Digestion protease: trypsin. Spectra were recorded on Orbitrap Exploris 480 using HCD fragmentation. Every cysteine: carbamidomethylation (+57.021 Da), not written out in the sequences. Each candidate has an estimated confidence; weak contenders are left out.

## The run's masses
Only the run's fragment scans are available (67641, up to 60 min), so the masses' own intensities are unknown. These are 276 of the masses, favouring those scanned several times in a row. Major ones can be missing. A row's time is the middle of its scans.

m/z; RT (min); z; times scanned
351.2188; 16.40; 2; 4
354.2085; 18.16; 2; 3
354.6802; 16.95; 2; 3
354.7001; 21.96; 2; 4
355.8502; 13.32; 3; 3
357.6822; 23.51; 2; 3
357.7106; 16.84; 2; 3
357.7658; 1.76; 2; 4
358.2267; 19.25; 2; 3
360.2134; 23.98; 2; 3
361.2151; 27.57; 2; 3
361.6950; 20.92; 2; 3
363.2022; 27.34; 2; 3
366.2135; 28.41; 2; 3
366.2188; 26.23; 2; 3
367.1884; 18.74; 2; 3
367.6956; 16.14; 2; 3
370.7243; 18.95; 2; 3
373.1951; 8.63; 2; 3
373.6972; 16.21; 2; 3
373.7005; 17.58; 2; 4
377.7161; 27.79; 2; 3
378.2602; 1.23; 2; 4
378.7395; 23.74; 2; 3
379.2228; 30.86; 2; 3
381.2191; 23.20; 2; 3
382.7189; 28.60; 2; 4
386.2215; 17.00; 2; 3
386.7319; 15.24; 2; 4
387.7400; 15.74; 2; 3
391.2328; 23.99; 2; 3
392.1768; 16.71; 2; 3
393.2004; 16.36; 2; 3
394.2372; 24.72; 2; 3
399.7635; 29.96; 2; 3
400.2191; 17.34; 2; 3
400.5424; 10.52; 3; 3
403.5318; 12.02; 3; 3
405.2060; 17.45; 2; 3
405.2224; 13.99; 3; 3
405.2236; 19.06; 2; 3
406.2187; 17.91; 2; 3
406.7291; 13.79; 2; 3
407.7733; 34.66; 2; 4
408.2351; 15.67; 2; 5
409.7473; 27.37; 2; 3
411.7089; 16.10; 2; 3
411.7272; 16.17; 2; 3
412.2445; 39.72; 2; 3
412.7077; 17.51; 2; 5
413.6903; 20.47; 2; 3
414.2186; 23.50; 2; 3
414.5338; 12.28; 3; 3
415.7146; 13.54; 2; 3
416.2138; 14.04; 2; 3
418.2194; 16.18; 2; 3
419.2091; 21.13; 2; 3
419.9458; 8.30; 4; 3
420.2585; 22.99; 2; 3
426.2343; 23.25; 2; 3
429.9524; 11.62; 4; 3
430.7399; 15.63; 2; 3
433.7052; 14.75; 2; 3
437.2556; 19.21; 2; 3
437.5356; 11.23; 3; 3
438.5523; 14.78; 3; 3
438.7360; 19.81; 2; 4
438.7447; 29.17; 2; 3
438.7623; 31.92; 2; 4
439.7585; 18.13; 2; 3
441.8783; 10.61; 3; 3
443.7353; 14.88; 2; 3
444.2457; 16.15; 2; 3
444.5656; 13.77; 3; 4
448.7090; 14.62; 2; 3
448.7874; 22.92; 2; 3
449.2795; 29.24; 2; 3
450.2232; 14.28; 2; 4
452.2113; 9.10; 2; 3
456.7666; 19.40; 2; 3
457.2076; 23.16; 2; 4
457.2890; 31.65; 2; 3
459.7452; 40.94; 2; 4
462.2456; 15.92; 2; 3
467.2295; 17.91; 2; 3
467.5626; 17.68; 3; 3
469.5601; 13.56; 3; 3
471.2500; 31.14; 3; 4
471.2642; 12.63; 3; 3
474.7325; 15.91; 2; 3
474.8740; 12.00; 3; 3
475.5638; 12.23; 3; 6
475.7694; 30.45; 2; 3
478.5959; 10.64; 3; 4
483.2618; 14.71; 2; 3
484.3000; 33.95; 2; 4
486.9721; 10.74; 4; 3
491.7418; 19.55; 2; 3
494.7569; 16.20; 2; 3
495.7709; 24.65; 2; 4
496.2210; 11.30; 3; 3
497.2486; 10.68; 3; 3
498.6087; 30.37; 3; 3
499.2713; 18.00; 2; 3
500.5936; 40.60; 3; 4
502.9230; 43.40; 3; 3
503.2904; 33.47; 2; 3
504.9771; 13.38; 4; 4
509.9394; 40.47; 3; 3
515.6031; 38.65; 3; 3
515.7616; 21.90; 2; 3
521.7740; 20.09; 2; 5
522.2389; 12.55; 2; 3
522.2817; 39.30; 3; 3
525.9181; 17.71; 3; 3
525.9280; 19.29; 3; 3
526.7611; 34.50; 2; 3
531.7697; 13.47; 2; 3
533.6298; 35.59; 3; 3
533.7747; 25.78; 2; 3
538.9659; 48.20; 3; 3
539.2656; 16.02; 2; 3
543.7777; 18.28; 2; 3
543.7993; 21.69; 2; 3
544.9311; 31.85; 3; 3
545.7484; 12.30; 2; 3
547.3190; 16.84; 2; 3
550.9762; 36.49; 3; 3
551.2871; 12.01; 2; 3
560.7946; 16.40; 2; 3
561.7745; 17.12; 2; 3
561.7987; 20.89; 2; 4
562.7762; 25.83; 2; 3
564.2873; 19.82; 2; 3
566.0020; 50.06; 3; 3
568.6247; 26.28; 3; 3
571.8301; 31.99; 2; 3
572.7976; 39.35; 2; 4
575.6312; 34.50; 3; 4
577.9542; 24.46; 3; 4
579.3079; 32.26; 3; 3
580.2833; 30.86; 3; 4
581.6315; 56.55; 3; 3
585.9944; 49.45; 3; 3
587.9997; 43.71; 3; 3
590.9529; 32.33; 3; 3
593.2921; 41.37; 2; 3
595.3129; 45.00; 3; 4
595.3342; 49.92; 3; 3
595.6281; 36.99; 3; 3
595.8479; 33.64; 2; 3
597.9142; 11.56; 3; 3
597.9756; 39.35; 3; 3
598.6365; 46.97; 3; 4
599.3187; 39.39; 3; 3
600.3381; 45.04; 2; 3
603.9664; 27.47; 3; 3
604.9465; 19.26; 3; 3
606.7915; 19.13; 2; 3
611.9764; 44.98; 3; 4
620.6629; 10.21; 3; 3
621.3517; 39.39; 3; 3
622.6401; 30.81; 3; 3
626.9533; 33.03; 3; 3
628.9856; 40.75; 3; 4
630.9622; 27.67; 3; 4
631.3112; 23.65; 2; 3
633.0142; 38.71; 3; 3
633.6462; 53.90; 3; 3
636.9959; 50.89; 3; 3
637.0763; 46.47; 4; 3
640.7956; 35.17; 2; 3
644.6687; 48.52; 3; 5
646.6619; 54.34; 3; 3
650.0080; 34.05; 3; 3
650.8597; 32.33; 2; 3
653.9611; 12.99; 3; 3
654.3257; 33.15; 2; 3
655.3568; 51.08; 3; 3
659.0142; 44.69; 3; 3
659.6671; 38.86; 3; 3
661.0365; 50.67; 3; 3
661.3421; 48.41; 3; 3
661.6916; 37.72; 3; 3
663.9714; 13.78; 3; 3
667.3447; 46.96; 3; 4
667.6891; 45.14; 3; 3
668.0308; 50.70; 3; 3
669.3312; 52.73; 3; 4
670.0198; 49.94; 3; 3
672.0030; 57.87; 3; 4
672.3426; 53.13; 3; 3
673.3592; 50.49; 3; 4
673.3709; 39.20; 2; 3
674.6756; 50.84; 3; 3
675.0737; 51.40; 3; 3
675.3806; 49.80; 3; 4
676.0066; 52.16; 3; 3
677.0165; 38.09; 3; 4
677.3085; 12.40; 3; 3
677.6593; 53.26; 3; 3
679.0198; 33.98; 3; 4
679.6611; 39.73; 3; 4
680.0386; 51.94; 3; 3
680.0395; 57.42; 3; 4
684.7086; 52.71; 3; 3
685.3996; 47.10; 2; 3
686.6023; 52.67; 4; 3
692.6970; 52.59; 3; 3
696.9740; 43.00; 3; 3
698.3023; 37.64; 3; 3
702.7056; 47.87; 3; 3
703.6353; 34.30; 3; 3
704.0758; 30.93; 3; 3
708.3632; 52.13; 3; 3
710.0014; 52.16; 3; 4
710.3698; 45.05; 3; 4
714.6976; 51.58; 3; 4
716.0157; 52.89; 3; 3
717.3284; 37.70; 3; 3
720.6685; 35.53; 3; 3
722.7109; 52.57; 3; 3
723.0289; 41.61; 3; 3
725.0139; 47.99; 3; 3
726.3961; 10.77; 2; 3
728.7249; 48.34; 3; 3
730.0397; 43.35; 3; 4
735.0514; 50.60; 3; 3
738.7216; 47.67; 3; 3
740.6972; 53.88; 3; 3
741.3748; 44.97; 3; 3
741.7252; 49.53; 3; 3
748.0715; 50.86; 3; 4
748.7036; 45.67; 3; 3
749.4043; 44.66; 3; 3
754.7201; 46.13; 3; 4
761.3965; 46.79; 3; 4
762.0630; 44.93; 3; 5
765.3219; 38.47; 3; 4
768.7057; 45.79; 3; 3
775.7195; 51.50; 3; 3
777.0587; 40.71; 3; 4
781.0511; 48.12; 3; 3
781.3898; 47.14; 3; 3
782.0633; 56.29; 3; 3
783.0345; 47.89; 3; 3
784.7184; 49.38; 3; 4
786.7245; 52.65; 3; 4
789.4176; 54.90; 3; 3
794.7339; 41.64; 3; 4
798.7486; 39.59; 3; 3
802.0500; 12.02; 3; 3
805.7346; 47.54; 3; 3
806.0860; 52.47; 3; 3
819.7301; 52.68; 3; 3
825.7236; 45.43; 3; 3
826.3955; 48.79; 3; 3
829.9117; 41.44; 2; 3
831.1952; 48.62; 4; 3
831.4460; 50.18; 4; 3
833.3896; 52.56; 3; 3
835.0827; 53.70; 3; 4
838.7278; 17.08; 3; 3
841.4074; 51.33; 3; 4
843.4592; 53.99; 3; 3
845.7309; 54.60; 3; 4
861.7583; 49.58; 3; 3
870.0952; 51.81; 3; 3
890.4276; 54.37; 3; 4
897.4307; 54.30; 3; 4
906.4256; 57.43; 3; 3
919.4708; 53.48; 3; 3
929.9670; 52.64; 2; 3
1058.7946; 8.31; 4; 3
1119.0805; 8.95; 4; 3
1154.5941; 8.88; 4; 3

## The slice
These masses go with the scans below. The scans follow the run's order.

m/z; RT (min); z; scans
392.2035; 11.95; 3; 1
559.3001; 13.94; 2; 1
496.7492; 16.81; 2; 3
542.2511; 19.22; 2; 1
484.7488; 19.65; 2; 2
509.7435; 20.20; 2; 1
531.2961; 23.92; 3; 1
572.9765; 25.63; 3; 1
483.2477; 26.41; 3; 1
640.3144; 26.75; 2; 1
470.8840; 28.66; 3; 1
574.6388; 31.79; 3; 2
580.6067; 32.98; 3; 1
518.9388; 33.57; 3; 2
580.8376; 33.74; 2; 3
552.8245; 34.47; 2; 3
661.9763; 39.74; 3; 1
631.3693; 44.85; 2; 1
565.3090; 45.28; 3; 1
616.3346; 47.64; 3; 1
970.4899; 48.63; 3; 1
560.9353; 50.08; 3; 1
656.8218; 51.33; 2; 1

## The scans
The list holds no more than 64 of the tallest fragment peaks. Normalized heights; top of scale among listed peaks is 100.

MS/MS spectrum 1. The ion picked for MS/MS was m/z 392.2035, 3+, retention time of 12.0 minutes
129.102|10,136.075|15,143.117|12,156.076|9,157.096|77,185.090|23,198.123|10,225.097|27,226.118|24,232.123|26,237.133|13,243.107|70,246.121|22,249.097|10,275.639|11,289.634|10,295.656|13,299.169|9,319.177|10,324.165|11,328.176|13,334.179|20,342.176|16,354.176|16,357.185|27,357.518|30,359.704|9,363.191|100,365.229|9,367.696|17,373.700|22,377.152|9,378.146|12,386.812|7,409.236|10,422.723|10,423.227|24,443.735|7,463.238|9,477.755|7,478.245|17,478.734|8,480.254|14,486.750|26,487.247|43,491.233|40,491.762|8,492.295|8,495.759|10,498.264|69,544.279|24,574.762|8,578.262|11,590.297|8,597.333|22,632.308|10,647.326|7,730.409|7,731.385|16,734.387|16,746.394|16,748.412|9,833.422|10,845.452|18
Peaks accounted for:
- y2 +HS, 243.107
- y3 +V, 342.176
- y5 +GV, 498.264
- y6 +V, 597.333
- y6 2+, 299.169
- y7 +H, 734.387
- y7 2+, 367.696
- y9 2+ +QQ, 495.759
- y10 2+ +P, 544.279
- y10 3+, 363.191
- b2 +SP, 185.090
- b5 +QQH, 578.262
- b5 2+, 289.634
- b8 +VGV, 833.422
- y2-H2O, 225.097
- y3-H2O, 324.165
- y4-H2O, 423.227
- y5-H2O, 480.254
- y8-H2O 2+, 422.723
- y9-H2O 2+, 486.750
- y9-NH3 2+, 487.247
- a2, 157.096
- internal-PQ-CO, 198.123
- internal-PQ, 226.118
- internal-HV, 237.133
- internal-PQQ, 354.176
- internal-PQQH, 491.233
- internal-PQQHV, 590.297
- internal-PQQHVG, 647.326
Best match: SPQQHVGVVHS, probability 99%

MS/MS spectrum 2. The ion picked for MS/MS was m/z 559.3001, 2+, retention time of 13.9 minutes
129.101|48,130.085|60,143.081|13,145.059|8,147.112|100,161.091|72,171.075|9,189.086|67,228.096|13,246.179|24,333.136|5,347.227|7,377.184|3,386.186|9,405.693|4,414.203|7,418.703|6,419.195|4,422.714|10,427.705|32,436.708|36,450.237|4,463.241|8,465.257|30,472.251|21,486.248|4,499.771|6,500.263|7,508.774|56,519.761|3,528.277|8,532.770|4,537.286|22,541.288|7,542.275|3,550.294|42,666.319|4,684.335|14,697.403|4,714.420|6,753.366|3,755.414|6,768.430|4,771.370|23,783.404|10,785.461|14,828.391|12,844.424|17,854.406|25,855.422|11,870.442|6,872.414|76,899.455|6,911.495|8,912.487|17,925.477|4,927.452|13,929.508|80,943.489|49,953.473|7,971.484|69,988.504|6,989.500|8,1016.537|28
Peaks accounted for:
- y1 +K, 147.112
- y2 +V, 246.179
- y3 +T, 347.227
- y6 +RPN, 714.420
- y7 +A, 785.461
- y9 +GS, 929.508
- y9 2+, 465.257
- y10 +S, 1016.537
- y10 2+, 508.774
- b2 +TS, 189.086
- b4 +GS, 333.136
- b8, 771.370
- b8 2+, 386.186
- b9 +T, 872.414
- b9 2+, 436.708
- b10 +V, 971.484
- b10 2+, 486.248
- y1-H2O, 129.101
- y1-NH3, 130.085
- y5-NH3, 541.288
- y7-NH3, 768.430
- y9-H2O, 911.495
- y9-NH3, 912.487
- y10-H2O 2+, 499.771
- y10-NH3 2+, 500.263
- b2-H2O, 171.075
- b3-H2O, 228.096
- b8-H2O, 753.366
- b8-H2O 2+, 377.184
- b9-H2O, 854.406
- b9-H2O 2+, 427.705
- b10-H2O, 953.473
- a2, 161.091
- a9, 844.424
- a10, 943.489
- parent-H2O 2+, 550.294
- internal-SG, 145.059
Best match: TSGSARPNTVK, probability 99%

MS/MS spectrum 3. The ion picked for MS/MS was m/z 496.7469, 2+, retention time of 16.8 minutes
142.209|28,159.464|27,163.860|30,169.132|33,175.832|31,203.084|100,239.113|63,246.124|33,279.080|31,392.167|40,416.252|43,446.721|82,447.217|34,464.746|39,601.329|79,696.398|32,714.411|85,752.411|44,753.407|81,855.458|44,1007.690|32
Peaks accounted for:
- y4, 416.252
- y6 +AN, 601.329
- y7 +L, 714.411
- b2 +M[Oxidation]M, 279.080
- b3 +L, 392.167
- y7-H2O, 696.398
- parent-CH4SO 2+, 464.746
Best match: M[Oxidation]MLANPATK, probability 55%; alternatively MM[Oxidation]LANPATK, probability 35%

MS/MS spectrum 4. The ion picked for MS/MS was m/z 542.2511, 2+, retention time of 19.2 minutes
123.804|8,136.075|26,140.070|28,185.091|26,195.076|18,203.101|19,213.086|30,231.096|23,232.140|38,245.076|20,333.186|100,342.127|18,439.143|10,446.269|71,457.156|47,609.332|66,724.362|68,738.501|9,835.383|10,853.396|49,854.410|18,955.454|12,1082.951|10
Peaks accounted for:
- y2 +GR, 232.140
- y3 +T, 333.186
- y4 +I, 446.269
- y5 +Y, 609.332
- y6 +D, 724.362
- y7 +E, 853.396
- b2 +ET, 231.096
- y7-H2O, 835.383
- b2-H2O, 213.086
- b3-H2O, 342.127
- b4-H2O, 457.156
- a2, 203.101
- internal-ED, 245.076
- Imm-Y, 136.075
Best match: ETEDYITGR, probability 99%

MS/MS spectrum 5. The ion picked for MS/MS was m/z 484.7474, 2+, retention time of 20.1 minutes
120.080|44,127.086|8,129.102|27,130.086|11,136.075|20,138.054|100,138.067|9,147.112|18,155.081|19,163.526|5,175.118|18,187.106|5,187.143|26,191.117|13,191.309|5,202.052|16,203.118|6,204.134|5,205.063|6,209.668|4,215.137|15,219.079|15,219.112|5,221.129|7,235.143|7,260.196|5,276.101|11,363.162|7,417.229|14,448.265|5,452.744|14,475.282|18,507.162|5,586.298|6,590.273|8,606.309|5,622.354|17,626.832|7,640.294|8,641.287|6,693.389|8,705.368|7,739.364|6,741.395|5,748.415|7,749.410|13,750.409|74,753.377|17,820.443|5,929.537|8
Peaks accounted for:
- y1 +K, 147.112
- y2 +I, 260.196
- y4 +SQ, 475.282
- y5 +F, 622.354
- y6 +A, 693.389
- y7 +G, 750.409
- b2 +AM[Oxidation], 219.079
- b3 +G, 276.101
- y1-H2O, 129.102
- y1-NH3, 130.086
- b2-CH4SO, 155.081
- parent-CH4SO 2+, 452.744
- internal-FSQ, 363.162
- Imm-F, 120.080
Best match: AM[Oxidation]GAFSQIK, probability 99%

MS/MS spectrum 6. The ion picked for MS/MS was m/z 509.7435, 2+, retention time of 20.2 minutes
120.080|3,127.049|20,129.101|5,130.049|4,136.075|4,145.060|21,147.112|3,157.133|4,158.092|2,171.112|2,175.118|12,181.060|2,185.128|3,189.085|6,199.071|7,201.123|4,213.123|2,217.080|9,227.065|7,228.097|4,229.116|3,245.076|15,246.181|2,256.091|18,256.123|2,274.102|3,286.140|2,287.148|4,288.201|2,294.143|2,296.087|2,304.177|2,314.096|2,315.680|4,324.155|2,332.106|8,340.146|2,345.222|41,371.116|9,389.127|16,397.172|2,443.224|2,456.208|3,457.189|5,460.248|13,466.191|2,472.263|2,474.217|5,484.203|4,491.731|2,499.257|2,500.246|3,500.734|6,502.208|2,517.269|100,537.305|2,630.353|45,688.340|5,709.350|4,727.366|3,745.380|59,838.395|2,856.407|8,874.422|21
Peaks accounted for:
- y1 +R, 175.118
- y2 +L, 288.201
- y3 +G, 345.222
- y4 +D, 460.248
- y5 +G, 517.269
- y6 +L, 630.353
- y6 2+, 315.680
- y7 +D, 745.380
- y8 +E, 874.422
- b2 +GS, 145.060
- b3 +E, 274.102
- b4 +D, 389.127
- b5 +L, 502.208
- y1-NH3, 158.092
- y4-NH3, 443.224
- y5-H2O, 499.257
- y5-NH3, 500.246
- y7-H2O, 727.366
- y8-H2O, 856.407
- b2-H2O, 127.049
- b3-H2O, 256.091
- b4-H2O, 371.116
- b5-H2O, 484.203
- a5, 474.217
- parent-H2O 2+, 500.734
- internal-LG, 171.112
- internal-SE-CO, 189.085
- internal-SE-H2O, 199.071
- internal-DL-CO, 201.123
- internal-SE, 217.080
- internal-ED-H2O, 227.065
- internal-DL, 229.116
- internal-ED, 245.076
- internal-DLG, 286.140
- internal-SED-H2O, 314.096
- internal-SED, 332.106
Best match: GSEDLGDGLR, probability 99%

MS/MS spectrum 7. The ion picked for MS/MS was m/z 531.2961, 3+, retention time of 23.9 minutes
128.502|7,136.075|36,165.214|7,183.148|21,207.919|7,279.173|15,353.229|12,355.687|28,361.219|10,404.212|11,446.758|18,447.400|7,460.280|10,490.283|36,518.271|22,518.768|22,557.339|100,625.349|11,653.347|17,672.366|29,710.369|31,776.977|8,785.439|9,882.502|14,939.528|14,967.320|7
Peaks accounted for:
- y3 +VSR, 361.219
- y4 +V, 460.280
- y5 +P, 557.339
- y5 2+, 279.173
- y6 +D, 672.366
- y7 +I, 785.439
- y8 +P, 882.502
- y9 +G, 939.528
- b3 +RPV, 353.229
- b4 +H, 490.283
- b5 +Y, 653.347
- b6 +G, 710.369
- b6 2+, 355.687
- b7 2+ +P, 404.212
- b9 2+ +ID, 518.271
- Imm-Y, 136.075
- b9 2+ M+1, 518.768
Best match: RPVHYGPIDPVVSR, probability 99%

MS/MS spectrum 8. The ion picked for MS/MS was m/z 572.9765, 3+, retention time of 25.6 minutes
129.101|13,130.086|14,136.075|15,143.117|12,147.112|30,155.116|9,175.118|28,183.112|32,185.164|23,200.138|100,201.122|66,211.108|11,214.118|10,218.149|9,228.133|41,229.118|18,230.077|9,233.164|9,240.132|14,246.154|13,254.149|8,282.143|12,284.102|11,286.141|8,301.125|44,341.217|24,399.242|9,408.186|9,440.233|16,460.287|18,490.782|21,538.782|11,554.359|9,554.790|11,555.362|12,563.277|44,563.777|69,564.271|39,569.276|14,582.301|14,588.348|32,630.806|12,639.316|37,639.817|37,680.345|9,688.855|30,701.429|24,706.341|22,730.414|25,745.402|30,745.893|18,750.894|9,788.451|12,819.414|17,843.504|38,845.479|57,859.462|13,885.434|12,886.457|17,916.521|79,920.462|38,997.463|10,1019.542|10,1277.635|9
Peaks accounted for:
- y1 +R, 175.118
- y2 +A, 246.154
- y4 +GH, 440.233
- y5 +E, 569.276
- y6 +H, 706.341
- y7 +L, 819.414
- y8 +T, 920.462
- y9 +V, 1019.542
- y10 2+ +G, 538.782
- y11 2+ +S, 582.301
- y12 +N, 1277.635
- y12 2+, 639.316
- y13 2+ +V, 688.855
- y14 2+ +L, 745.402
- b2 +NL, 228.133
- b3 +L, 341.217
- y12-NH3 2+, 630.806
- y13-NH3 2+, 680.345
- b2-NH3, 211.108
- a2, 200.138
- y12 2+ M+1, 639.817
Best match: NLLVNSGVTLHEGHAR, probability 99%

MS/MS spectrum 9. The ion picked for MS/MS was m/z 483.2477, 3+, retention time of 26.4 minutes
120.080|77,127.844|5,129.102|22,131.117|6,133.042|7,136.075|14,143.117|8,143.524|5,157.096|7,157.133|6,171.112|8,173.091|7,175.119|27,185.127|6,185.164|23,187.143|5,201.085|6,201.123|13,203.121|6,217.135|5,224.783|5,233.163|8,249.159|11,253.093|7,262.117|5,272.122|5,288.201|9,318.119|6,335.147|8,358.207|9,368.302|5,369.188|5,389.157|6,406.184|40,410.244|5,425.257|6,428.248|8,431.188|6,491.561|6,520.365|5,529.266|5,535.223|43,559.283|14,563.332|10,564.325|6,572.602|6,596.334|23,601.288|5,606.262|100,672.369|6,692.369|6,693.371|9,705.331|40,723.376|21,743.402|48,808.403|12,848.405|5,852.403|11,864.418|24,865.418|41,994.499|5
Peaks accounted for:
- y1 +R, 175.119
- y2 +C, 335.147
- y3 +A, 406.184
- y4 +E, 535.223
- y5 +A, 606.262
- y6 +V, 705.331
- y7 +F, 852.403
- b2 +AV, 171.112
- b4 +KD[Methyl], 428.248
- b6 +PA, 596.334
- b7 +F, 743.402
- y2-NH3, 318.119
- y3-NH3, 389.157
- a2, 143.117
- internal-AE-CO, 173.091
- internal-AE, 201.085
- internal-AEA, 272.122
- Imm-F, 120.080
- Imm-C(cam), 133.042
Best match: AVKD[Methyl]PAFVAEACR, probability 65%; alternatively AVK[Methyl]DPAFVAEACR, probability 25%

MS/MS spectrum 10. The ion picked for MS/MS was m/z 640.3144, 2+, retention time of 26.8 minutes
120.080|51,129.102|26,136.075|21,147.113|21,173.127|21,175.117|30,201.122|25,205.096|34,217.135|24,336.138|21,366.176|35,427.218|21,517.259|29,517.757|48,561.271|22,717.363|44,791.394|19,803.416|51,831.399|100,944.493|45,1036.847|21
Peaks accounted for:
- y1 +R, 175.117
- y5, 561.271
- y7 +GV, 717.363
- y8 +N, 831.399
- y9 +I, 944.493
- b2 +FG, 205.096
- b3 +M, 336.138
- Imm-F, 120.080
Best match: FGMINGVQNGSR, probability 99%

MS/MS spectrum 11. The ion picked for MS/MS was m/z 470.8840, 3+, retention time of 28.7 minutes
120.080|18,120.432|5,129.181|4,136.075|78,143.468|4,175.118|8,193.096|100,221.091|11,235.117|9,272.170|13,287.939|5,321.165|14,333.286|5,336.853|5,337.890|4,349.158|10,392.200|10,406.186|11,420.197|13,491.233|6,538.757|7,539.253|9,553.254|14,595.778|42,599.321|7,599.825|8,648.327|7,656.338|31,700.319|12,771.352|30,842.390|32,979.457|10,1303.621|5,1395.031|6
Peaks accounted for:
- y1 +R, 175.118
- y3 +AC, 406.186
- y4 +F, 553.254
- y5 +F, 700.319
- y6 +A, 771.352
- y7 +A, 842.390
- y8 +H, 979.457
- y11 2+ +GGP, 595.778
- b2 +GY, 221.091
- b11 2+, 538.757
- a2, 193.096
- internal-PH, 235.117
- internal-GGPH, 349.158
- Imm-F, 120.080
- Imm-Y, 136.075
Best match: GYGGPHAAFFACR, probability 99%

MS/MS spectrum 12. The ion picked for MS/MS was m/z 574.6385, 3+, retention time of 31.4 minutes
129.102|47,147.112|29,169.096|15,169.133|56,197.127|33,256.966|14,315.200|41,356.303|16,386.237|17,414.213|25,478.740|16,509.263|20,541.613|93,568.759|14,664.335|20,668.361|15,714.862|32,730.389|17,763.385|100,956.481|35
Peaks accounted for:
- y1 +K, 147.112
- y3 +PA, 315.200
- y4 +A, 386.237
- y7 +GWT, 730.389
- y9 +PE, 956.481
- y9 2+, 478.740
- y12 2+ +GWK, 664.335
- y13 2+ +T, 714.862
- y14 2+ +P, 763.385
- y14 3+, 509.263
- y15 3+ +P, 541.613
- b2 +VP, 197.127
- y1-H2O, 129.102
- a2, 169.133
- internal-AP, 169.096
Best match: VPPTGWKPEGWTAPAK, probability 99%

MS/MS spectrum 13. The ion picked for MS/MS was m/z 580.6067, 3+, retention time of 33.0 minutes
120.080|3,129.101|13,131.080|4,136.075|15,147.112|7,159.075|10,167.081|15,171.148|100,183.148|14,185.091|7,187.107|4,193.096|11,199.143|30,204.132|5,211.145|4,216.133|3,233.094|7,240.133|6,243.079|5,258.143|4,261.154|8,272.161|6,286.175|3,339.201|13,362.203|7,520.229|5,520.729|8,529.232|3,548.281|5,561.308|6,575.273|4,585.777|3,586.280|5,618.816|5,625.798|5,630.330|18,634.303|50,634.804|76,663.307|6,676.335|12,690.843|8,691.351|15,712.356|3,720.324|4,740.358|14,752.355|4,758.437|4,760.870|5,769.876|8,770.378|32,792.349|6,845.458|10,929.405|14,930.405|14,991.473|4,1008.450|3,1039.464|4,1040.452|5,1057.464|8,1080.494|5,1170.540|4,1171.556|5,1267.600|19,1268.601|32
Peaks accounted for:
- y5, 630.330
- y6 +K, 758.437
- y7 +S, 845.458
- y9 2+ +YL, 561.308
- y10 2+ +D, 618.816
- y11 2+ +D, 676.335
- y13 2+ +GA, 740.358
- b2-H2O, 243.079
- a2, 233.094
- Imm-F, 120.080
- Imm-Y, 136.075
Best match: EMGADDYLSKPFNPR, probability 90%

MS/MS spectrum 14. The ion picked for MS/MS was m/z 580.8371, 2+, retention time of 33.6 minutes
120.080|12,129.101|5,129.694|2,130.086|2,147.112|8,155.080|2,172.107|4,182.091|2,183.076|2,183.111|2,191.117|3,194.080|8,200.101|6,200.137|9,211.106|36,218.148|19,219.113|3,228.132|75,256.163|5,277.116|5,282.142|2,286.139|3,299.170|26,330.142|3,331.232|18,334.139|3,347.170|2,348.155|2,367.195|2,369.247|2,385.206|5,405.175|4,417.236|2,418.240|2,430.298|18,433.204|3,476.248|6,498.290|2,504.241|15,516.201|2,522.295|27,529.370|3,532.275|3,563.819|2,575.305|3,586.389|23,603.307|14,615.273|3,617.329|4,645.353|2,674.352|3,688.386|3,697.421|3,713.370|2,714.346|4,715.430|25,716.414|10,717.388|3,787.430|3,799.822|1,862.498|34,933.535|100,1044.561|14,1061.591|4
Peaks accounted for:
- y1 +K, 147.112
- y2 +A, 218.148
- y3 +I, 331.232
- y4 +V, 430.298
- y5 +V, 529.370
- y6 +G, 586.389
- y7 +E, 715.430
- y8 +F, 862.498
- y9 +A, 933.535
- y10 +Q, 1061.591
- b2 +VQ, 228.132
- b3 +A, 299.170
- y1-H2O, 129.101
- y1-NH3, 130.086
- y7-H2O, 697.421
- y10-NH3, 1044.561
- y10-H2O 2+, 522.295
- b2-NH3, 211.106
- b3-NH3, 282.142
- b6-NH3, 615.273
- b7-NH3, 714.346
- a2, 200.137
- internal-QA-CO, 172.107
- internal-AF-CO, 191.117
- internal-QA, 200.101
- internal-AF, 219.113
- internal-GVV, 256.163
- internal-FE, 277.116
- internal-EGV, 286.139
- internal-AFE-H2O, 330.142
- internal-FEG, 334.139
- internal-QAF, 347.170
- internal-AFE, 348.155
- internal-GVVI, 369.247
- internal-EGVV, 385.206
- internal-AFEG, 405.175
- internal-FEGV, 433.204
- Imm-F, 120.080
Best match: VQAFEGVVIAK, probability 99%

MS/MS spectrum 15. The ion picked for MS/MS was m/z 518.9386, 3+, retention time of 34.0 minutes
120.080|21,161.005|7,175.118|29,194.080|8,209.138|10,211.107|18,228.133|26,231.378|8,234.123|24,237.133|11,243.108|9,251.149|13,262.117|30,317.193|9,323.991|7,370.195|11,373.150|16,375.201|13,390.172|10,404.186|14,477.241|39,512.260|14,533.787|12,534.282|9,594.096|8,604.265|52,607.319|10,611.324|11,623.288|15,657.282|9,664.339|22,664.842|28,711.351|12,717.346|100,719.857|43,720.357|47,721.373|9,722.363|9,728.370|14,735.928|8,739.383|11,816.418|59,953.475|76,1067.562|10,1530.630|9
Peaks accounted for: -
Best match: unknown

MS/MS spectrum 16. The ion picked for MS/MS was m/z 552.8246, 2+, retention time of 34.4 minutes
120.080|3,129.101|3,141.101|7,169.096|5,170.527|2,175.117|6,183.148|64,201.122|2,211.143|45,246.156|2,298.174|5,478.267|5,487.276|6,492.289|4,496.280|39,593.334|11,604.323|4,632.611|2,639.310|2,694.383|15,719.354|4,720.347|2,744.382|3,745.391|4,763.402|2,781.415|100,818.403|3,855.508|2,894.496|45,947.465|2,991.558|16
Peaks accounted for:
- y1 +R, 175.117
- y2 +A, 246.156
- y4 +FV, 492.289
- y5 +T, 593.334
- y6 +T, 694.383
- y7 +S, 781.415
- y8 +I, 894.496
- y9 +P, 991.558
- y9 2+, 496.280
- b2 +LP, 211.143
- y7-H2O, 763.402
- y9-H2O 2+, 487.276
- a2, 183.148
- internal-IS, 201.122
- internal-PIS, 298.174
- Imm-F, 120.080
Best match: LPISTTFVAR, probability 99%

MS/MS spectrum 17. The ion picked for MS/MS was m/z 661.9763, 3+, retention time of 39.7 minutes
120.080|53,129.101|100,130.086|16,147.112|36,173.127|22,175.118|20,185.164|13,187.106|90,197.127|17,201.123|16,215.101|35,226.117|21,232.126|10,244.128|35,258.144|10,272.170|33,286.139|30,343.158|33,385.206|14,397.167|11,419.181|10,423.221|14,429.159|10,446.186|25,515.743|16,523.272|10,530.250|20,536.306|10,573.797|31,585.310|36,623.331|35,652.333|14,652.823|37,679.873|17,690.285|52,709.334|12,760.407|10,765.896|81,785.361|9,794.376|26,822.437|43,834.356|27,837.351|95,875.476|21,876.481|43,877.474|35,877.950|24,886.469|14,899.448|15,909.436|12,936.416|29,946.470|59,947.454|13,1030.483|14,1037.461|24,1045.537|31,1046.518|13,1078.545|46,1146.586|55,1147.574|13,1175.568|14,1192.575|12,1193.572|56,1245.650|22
Peaks accounted for: -
Best match: no reliable match

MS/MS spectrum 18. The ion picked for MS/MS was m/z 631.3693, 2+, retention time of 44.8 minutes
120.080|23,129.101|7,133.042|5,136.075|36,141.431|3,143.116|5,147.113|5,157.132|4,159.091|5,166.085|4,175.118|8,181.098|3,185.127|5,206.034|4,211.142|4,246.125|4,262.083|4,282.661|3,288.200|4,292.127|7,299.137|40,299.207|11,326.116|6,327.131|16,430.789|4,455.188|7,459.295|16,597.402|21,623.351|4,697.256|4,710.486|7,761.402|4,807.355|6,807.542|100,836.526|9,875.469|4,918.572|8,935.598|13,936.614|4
Peaks accounted for:
- y1 +R, 175.118
- y2 +L, 288.200
- y5 +PLV, 597.402
- y5 2+, 299.207
- y6 +L, 710.486
- y7 +P, 807.542
- y8 +Q, 935.598
- b2 +YY, 327.131
- b3 +Q, 455.188
- b7, 875.469
- y8-NH3, 918.572
- a2, 299.137
- internal-PL, 211.142
- internal-YQ, 292.127
- Imm-Y, 136.075
Best match: YYQPLPLVLR, probability 99%

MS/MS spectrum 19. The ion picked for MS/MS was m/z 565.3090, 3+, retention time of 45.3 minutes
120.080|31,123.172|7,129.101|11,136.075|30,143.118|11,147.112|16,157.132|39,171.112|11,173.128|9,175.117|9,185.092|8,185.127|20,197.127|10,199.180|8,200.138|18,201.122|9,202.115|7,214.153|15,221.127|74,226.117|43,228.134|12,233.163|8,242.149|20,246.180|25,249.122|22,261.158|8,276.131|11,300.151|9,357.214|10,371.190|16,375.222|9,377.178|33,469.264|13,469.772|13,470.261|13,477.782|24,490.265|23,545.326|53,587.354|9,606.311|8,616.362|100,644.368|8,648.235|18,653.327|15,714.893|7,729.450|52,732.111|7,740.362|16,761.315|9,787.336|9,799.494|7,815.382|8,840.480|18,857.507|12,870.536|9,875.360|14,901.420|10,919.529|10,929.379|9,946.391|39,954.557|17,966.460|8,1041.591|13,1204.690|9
Peaks accounted for:
- y1 +K, 147.112
- y2 +V, 246.180
- y3 +E, 375.222
- y5 +GI, 545.326
- y6 +A, 616.362
- y7 +I, 729.450
- y8 +Q, 857.507
- y9 +P, 954.557
- y9 2+, 477.782
- y10 +S, 1041.591
- b2 +TF, 249.122
- b3 +Q, 377.178
- b4 +L, 490.265
- b5 +Y, 653.327
- b6 +S, 740.362
- y1-H2O, 129.101
- y3-H2O, 357.214
- y8-NH3, 840.480
- y9-NH3 2+, 469.264
- y13-NH3 2+, 714.893
- a2, 221.127
- internal-GI-CO, 143.118
- internal-IA-CO, 157.132
- internal-GI, 171.112
- internal-SP, 185.092
- internal-IA, 185.127
- internal-QL-CO, 214.153
- internal-PQ, 226.117
- internal-QL, 242.149
- internal-FQ, 276.131
- internal-AGIE, 371.190
- Imm-F, 120.080
- Imm-Y, 136.075
Best match: TFQLYSPQIAGIEVK, probability 99%

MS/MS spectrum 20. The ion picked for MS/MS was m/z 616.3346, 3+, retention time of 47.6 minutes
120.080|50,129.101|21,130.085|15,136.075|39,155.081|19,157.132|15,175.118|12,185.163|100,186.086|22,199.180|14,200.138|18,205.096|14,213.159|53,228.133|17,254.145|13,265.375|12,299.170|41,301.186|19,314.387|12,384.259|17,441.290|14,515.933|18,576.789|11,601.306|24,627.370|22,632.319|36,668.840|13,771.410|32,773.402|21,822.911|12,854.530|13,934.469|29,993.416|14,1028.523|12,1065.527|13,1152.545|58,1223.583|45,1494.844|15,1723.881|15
Peaks accounted for:
- y3 +GPK, 301.186
- y5 +YH, 601.306
- y7 +AV, 771.410
- y8 +Y, 934.469
- y9 +M, 1065.527
- y10 +S, 1152.545
- y11 +A, 1223.583
- y12 2+ +I, 668.840
- b2 +VL, 213.159
- y1-H2O, 129.101
- y1-NH3, 130.085
- a2, 185.163
- internal-GP, 155.081
- internal-AN, 186.086
- internal-NI-CO, 200.138
- internal-NI, 228.133
- internal-LAN, 299.170
- Imm-Y, 136.075
Best match: VLLANIASMYAVYHGPK, probability 99%

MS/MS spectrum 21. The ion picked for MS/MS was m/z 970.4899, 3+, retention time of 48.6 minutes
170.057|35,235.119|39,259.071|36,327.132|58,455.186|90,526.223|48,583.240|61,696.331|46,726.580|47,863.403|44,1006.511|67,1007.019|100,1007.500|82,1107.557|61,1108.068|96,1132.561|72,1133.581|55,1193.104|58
Peaks accounted for:
- y11, 1132.561
- y19 2+, 1006.511
- y21 2+ +AM, 1107.557
- b3 +[Gln->pyro-Glu]-QSQ, 327.132
- b4 +Q, 455.186
- b5 +A, 526.223
- b6 +G, 583.240
- b7 +I, 696.331
- y19 2+ M+1, 1007.019
Best match: [Gln->pyro-Glu]-QSQQAGIAMPQVAIYHAPDINAFATGAR, probability 90%

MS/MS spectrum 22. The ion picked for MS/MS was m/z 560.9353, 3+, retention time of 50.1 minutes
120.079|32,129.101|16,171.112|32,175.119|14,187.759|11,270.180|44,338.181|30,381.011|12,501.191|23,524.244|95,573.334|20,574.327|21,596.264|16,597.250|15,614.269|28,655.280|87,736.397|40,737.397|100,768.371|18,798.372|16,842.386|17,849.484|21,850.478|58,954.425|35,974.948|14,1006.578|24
Peaks accounted for:
- y1 +R, 175.119
- y2 +Y, 338.181
- y4 +GE, 524.244
- y5 +M, 655.280
- y6 +L, 768.371
- y8 +DA, 954.425
- b4, 501.191
- b5 +I, 614.269
- b7 +ID, 842.386
- b5-H2O, 596.264
- b5-NH3, 597.250
Best match: QDEQIIDALMGEYR, probability 99%
Further peaks fit a co-eluting peptide: LGVLYDLLGR/2 at m/z 559.83, with b2 171.112, b3 270.180, y5 573.334, y6 736.397, y7 849.484

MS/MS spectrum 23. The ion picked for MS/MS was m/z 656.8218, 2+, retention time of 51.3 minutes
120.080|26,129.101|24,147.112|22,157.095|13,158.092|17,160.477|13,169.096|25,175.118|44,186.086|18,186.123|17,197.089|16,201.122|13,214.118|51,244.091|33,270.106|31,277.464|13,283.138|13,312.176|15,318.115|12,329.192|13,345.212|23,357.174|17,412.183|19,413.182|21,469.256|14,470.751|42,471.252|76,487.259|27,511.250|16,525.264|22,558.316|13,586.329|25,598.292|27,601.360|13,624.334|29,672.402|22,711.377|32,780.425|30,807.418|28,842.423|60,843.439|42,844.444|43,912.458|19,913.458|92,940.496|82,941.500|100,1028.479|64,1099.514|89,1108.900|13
Peaks accounted for:
- y1 +R, 175.118
- y3 +FF, 469.256
- y4 +E, 598.292
- y5 +L, 711.377
- y6 +M, 842.423
- y7 +A, 913.458
- y8 +D, 1028.479
- y9 +A, 1099.514
- b2 +VN, 214.118
- y1-NH3, 158.092
- b2-NH3, 197.089
- a2, 186.123
- Imm-F, 120.080
Best match: VNADAMLEFFR, probability 99%
Further peaks fit a co-eluting peptide: VPANEIVGMLPGDLFVHR/3 at m/z 655.35, with y2 312.176, b5 511.250, y4 558.316, b6 624.334, b8 780.425, y7 843.439, y8 940.496

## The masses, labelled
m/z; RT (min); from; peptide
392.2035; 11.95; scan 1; SPQQHVGVVHS
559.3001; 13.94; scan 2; TSGSARPNTVK
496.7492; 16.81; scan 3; M[Oxidation]MLANPATK (site uncertain)
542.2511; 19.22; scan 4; ETEDYITGR
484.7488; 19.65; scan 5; AM[Oxidation]GAFSQIK
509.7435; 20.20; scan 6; GSEDLGDGLR
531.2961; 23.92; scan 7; RPVHYGPIDPVVSR
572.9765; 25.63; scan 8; NLLVNSGVTLHEGHAR
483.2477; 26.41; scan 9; AVKD[Methyl]PAFVAEACR (site uncertain)
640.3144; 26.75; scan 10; FGMINGVQNGSR
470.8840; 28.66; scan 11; GYGGPHAAFFACR
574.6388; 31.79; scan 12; VPPTGWKPEGWTAPAK
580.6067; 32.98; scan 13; EMGADDYLSKPFNPR
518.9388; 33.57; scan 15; unassigned
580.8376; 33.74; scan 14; VQAFEGVVIAK
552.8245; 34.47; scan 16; LPISTTFVAR
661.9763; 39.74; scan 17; unassigned
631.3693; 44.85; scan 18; YYQPLPLVLR
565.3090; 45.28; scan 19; TFQLYSPQIAGIEVK
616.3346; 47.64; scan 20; VLLANIASMYAVYHGPK
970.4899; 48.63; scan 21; [Gln->pyro-Glu]-QSQQAGIAMPQVAIYHAPDINAFATGAR
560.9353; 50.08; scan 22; QDEQIIDALMGEYR
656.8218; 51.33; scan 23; VNADAMLEFFR